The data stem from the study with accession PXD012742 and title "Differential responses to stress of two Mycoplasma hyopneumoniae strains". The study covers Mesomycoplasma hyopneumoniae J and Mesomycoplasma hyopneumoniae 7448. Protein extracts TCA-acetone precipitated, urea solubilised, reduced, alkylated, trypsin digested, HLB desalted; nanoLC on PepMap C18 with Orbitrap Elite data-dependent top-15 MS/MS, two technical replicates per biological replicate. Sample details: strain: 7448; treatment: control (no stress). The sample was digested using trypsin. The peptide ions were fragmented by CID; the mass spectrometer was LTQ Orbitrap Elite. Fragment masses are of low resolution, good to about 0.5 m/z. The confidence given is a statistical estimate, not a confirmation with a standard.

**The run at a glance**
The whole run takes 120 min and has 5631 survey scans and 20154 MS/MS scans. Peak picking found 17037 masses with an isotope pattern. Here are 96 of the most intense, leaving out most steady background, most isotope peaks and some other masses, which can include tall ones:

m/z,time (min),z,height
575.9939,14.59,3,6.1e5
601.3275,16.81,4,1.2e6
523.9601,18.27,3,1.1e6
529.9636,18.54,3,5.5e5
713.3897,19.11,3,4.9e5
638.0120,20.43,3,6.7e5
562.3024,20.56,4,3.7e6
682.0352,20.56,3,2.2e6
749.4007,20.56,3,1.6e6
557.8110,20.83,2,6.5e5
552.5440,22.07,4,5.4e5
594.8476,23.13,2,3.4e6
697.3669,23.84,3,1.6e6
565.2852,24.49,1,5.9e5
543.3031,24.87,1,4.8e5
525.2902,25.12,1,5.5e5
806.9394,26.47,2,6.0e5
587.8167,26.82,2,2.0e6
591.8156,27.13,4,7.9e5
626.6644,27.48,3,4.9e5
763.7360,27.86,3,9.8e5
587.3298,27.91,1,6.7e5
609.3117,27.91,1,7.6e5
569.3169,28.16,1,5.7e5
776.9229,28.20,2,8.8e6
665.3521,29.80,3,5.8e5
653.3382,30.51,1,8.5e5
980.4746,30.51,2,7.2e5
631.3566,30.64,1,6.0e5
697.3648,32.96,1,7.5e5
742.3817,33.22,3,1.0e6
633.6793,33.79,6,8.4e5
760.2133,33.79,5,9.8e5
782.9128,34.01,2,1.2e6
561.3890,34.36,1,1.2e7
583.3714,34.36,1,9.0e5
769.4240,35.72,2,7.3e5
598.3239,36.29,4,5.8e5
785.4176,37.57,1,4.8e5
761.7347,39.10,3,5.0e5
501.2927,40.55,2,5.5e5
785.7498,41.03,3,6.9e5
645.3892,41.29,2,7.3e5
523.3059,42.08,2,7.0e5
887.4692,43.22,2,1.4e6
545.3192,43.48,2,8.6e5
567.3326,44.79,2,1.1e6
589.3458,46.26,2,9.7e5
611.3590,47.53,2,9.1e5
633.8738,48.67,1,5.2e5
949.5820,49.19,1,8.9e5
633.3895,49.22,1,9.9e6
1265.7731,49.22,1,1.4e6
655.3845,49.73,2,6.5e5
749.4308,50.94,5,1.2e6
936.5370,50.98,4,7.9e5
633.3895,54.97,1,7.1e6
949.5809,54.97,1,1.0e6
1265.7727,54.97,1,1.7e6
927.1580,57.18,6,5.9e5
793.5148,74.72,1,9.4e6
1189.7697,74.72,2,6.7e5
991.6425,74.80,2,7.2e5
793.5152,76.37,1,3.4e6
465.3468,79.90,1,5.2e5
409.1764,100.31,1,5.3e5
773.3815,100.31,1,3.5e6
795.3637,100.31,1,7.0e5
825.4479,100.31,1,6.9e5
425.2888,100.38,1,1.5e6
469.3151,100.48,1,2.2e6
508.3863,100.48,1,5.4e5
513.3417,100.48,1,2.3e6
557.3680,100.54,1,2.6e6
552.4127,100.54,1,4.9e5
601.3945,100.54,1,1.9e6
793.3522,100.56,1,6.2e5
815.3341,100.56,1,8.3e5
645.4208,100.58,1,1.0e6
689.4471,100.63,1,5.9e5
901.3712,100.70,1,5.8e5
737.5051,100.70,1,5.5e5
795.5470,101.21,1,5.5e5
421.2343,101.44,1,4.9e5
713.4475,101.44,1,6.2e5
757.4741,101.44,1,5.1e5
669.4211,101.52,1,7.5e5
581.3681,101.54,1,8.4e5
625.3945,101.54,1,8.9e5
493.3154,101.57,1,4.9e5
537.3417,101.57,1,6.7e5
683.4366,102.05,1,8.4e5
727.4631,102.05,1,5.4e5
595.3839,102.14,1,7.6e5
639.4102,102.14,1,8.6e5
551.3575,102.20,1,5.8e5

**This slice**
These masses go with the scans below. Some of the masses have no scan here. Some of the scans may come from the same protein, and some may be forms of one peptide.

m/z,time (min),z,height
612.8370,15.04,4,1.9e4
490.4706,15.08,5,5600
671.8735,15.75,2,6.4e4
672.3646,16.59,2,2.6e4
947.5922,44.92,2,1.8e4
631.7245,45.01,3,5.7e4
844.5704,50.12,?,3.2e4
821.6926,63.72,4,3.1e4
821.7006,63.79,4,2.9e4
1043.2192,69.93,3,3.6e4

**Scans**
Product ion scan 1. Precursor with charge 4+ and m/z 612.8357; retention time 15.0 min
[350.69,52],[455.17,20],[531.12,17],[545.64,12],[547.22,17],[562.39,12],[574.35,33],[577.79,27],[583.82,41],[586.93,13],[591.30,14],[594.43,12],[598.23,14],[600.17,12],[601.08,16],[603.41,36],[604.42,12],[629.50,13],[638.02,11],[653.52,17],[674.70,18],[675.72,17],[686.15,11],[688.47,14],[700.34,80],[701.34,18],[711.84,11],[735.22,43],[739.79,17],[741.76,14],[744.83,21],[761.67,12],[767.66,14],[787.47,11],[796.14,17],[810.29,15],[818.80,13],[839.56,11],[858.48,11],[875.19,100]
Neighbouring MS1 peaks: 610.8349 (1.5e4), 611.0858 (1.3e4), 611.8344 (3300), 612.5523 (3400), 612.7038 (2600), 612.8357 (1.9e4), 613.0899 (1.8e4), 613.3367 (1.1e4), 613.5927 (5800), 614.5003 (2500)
Assignment: SGASQHLEAGAKKVIISAPAGNDVK
Probability: 0.90
Interpreted peaks: 350.69 = y7++ | 547.22 = y17+++ | 603.41 = y6 | 604.42 = y6 isotope | 700.34 = y7 | 701.34 = y7 isotope | 735.22 = b23+++ | 796.14 = b16++ | 810.29 = b8 | 839.56 = b17++ | 858.48 = y9 | 875.19 = b18++

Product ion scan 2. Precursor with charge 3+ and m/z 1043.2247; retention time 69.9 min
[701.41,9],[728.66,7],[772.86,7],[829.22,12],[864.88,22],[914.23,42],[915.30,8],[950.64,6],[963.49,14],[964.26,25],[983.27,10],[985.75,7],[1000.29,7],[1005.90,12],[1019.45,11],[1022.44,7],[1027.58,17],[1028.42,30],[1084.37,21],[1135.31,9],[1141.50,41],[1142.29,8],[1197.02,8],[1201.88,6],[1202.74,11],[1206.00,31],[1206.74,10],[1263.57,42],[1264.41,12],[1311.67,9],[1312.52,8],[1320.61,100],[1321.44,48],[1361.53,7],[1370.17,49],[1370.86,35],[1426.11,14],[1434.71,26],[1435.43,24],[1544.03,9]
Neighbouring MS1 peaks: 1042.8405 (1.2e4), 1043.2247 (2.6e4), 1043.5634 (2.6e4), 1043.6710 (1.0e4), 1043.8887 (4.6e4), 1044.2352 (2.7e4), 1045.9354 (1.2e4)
Assignment: LFEVNDENLQVVAINDLTDASVLAHLFK
Probability: 0.99
Interpreted peaks: 701.41 = b6-NH3 | 728.66 = y6 | 772.86 = y14++ | 829.22 = y15++ | 864.88 = y16++ | 914.23 = y17++ | 963.49 = y18++ | 964.26 = b17++ | 985.75 = y9 | 1005.90 = y27+++ or b18-H2O++ | 1027.58 = y19++ | 1084.37 = y20++ | 1141.50 = y21++ | 1201.88 = y11 | 1202.74 = b10 | 1206.00 = y22++ | 1263.57 = y23++ | 1311.67 = y24-NH3++ or y24-H2O++ | 1320.61 = y24++ | 1370.17 = y25++ | 1434.71 = y26++ | 1544.03 = y14

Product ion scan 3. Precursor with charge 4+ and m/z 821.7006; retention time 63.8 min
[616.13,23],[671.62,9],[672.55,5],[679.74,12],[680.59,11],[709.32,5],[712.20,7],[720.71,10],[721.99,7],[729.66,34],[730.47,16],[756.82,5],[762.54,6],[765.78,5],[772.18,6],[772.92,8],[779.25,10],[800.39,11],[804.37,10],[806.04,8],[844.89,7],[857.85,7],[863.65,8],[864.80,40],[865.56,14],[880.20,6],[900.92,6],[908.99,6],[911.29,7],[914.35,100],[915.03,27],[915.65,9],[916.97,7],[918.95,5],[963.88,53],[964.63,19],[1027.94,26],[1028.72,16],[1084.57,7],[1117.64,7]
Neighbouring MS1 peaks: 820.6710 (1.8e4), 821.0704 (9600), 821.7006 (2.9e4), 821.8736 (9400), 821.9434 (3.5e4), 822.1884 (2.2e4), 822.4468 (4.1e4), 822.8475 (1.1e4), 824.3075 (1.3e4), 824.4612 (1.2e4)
Against scan 2, the neutral mass is about 156.12 Da heavier. Shared peaks include that scan's y16++, y17++, y18++ and y19++.
Assignment: RLFEVNDENLQVVAINDLTDASVLAHLFK
Probability: 0.90
Interpreted peaks: 616.13 = b10++ | 729.66 = b12++ | 779.25 = b13++ | 804.37 = y22+++ | 864.80 = y16++ | 914.35 = y17++ | 963.88 = y18++ | 1027.94 = y19++ | 1117.64 = b9

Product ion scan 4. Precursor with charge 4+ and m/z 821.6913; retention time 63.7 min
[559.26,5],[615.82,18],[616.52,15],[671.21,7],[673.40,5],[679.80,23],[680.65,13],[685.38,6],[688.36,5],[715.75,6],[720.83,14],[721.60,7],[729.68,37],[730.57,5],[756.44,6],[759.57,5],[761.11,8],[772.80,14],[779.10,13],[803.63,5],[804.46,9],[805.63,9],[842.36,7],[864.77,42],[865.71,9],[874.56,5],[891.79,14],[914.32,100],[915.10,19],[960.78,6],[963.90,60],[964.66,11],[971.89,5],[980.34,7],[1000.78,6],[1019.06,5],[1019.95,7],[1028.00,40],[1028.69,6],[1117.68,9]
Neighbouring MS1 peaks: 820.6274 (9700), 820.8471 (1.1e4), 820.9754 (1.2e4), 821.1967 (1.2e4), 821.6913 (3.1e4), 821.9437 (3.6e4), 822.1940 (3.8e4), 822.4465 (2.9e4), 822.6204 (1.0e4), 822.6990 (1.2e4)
Same precursor as scan 3 and at about the same time. Shared peaks include scan 3's b9, b12++, b13++, y16++, y17++, y18++, y19++ and y22+++.
Assignment: RLFEVNDENLQVVAINDLTDASVLAHLFK
Probability: 0.90
Interpreted peaks: 615.82 = b10++ or y5 | 715.75 = y13++ | 729.68 = b12++ | 759.57 = b6 | 772.80 = y14++ | 779.10 = b13++ | 804.46 = y22+++ | 805.63 = b14-H2O++ | 864.77 = y16++ | 874.56 = b7 | 914.32 = y17++ | 963.90 = y18++ | 1028.00 = y19++ | 1117.68 = b9

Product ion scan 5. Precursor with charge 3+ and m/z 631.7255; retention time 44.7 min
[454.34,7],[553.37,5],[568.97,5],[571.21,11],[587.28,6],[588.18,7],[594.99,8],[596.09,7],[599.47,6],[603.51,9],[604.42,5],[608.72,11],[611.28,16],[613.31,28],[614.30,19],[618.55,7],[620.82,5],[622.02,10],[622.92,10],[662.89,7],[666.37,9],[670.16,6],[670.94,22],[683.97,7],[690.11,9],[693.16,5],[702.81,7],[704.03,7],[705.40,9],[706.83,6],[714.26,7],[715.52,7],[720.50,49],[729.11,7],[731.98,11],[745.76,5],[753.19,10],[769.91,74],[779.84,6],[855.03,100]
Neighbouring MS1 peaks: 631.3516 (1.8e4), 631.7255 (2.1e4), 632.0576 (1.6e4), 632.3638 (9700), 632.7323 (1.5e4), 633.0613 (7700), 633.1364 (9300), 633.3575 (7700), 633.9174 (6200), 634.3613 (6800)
Assignment: AIGLVVPSLTGKLDGIAIR
Probability: 0.90
Interpreted peaks: 553.37 = b6 | 568.97 = b12++ | 670.94 = y13++ | 720.50 = y14++ | 769.91 = y15++ | 855.03 = y17++

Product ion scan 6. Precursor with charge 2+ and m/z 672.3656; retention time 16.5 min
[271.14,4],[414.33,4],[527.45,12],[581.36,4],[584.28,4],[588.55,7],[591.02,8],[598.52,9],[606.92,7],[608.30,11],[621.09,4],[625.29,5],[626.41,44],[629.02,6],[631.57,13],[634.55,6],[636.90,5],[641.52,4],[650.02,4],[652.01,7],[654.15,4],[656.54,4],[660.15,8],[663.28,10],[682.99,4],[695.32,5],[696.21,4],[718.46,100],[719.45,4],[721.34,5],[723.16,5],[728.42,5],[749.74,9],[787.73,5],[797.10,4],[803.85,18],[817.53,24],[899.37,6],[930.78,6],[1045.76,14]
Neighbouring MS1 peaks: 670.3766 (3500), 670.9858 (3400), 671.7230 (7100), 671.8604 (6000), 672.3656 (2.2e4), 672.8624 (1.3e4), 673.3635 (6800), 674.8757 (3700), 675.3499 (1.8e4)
Assignment: AAGVN[Deamidated]LVPSSTGAAK
Probability: 0.90
Interpreted peaks: 414.33 = b5 | 527.45 = b6 | 598.52 = a7 | 608.30 = b7-H2O | 626.41 = b7 | 663.28 = precursor-H2O++ | 718.46 = y8 | 719.45 = y8 isotope | 817.53 = y9 | 930.78 = y10 | 1045.76 = y11

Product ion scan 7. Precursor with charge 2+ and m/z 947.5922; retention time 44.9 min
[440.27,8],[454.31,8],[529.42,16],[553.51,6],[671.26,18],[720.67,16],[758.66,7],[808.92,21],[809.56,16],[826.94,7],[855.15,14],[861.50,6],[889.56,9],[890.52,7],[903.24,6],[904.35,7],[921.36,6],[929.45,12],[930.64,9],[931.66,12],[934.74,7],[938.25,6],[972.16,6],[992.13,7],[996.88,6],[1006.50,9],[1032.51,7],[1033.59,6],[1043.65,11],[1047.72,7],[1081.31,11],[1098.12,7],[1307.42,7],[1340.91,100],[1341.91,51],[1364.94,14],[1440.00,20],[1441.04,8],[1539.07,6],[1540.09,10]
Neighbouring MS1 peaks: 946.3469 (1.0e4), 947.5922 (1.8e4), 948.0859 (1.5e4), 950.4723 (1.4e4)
Assignment: AIGLVVPSLTGKLDGIAIR via the M+1 peak
Probability: 0.90
Interpreted peaks: 454.31 = b5 | 529.42 = y5 | 553.51 = b6 | 671.26 = y13++ | 720.67 = y14++ | 855.15 = y17++ | 938.25 = precursor-H2O++ | 1043.65 = y10 | 1340.91 = y13 | 1341.91 = y13 isotope | 1364.94 = b14 | 1440.00 = y14 | 1441.04 = y14 isotope | 1539.07 = y15

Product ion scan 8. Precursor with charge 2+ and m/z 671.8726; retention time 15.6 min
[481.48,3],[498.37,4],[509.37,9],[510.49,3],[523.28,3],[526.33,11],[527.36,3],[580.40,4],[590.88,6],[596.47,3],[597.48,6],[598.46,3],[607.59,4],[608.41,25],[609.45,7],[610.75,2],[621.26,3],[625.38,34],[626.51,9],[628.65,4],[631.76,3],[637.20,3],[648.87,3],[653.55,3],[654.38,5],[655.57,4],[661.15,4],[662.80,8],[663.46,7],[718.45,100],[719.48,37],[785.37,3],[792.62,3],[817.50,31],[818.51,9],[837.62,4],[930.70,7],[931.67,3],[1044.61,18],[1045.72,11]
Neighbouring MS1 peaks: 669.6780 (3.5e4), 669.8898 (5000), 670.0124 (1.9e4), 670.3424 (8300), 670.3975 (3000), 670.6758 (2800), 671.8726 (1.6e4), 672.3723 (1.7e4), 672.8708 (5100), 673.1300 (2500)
Compared with scan 6, this peptide measures about 0.99 Da lighter. Recurring here: that scan's y8, y9 and y10.
Assignment: AAGVNLVPSSTGAAK
Probability: 0.90
Interpreted peaks: 498.37 = a6 | 509.37 = b6-NH3 | 510.49 = b6-NH3 isotope | 526.33 = b6 | 527.36 = b6 isotope | 608.41 = b7-NH3 | 609.45 = b7-NH3 isotope | 625.38 = b7 | 626.51 = b7 isotope | 718.45 = y8 | 719.48 = y8 isotope | 817.50 = y9 | 818.51 = y9 isotope | 930.70 = y10 | 931.67 = y10 isotope | 1044.61 = y11 | 1045.72 = y11 isotope

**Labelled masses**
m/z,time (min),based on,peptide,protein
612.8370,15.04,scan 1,SGASQHLEAGAKKVIISAPAGNDVK,gap
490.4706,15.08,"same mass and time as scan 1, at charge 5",SGASQHLEAGAKKVIISAPAGNDVK,gap
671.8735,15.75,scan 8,AAGVNLVPSSTGAAK,gap
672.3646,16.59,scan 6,AAGVN[Deamidated]LVPSSTGAAK,gap
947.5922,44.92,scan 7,AIGLVVPSLTGKLDGIAIR via the M+1 peak,gap
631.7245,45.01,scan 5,AIGLVVPSLTGKLDGIAIR,gap
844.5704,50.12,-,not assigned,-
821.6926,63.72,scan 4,RLFEVNDENLQVVAINDLTDASVLAHLFK,gap
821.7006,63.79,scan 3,RLFEVNDENLQVVAINDLTDASVLAHLFK,gap
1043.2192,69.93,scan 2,LFEVNDENLQVVAINDLTDASVLAHLFK,gap

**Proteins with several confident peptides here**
- Scans 1, 2, 3, 4, 5, 6, 7 and 8: 5 peptides of Glyceraldehyde-3-phosphate dehydrogenase (gap, Q4A8X7). These scans cover residues 19-47, 109-133 and 204-237 of its 336 residues.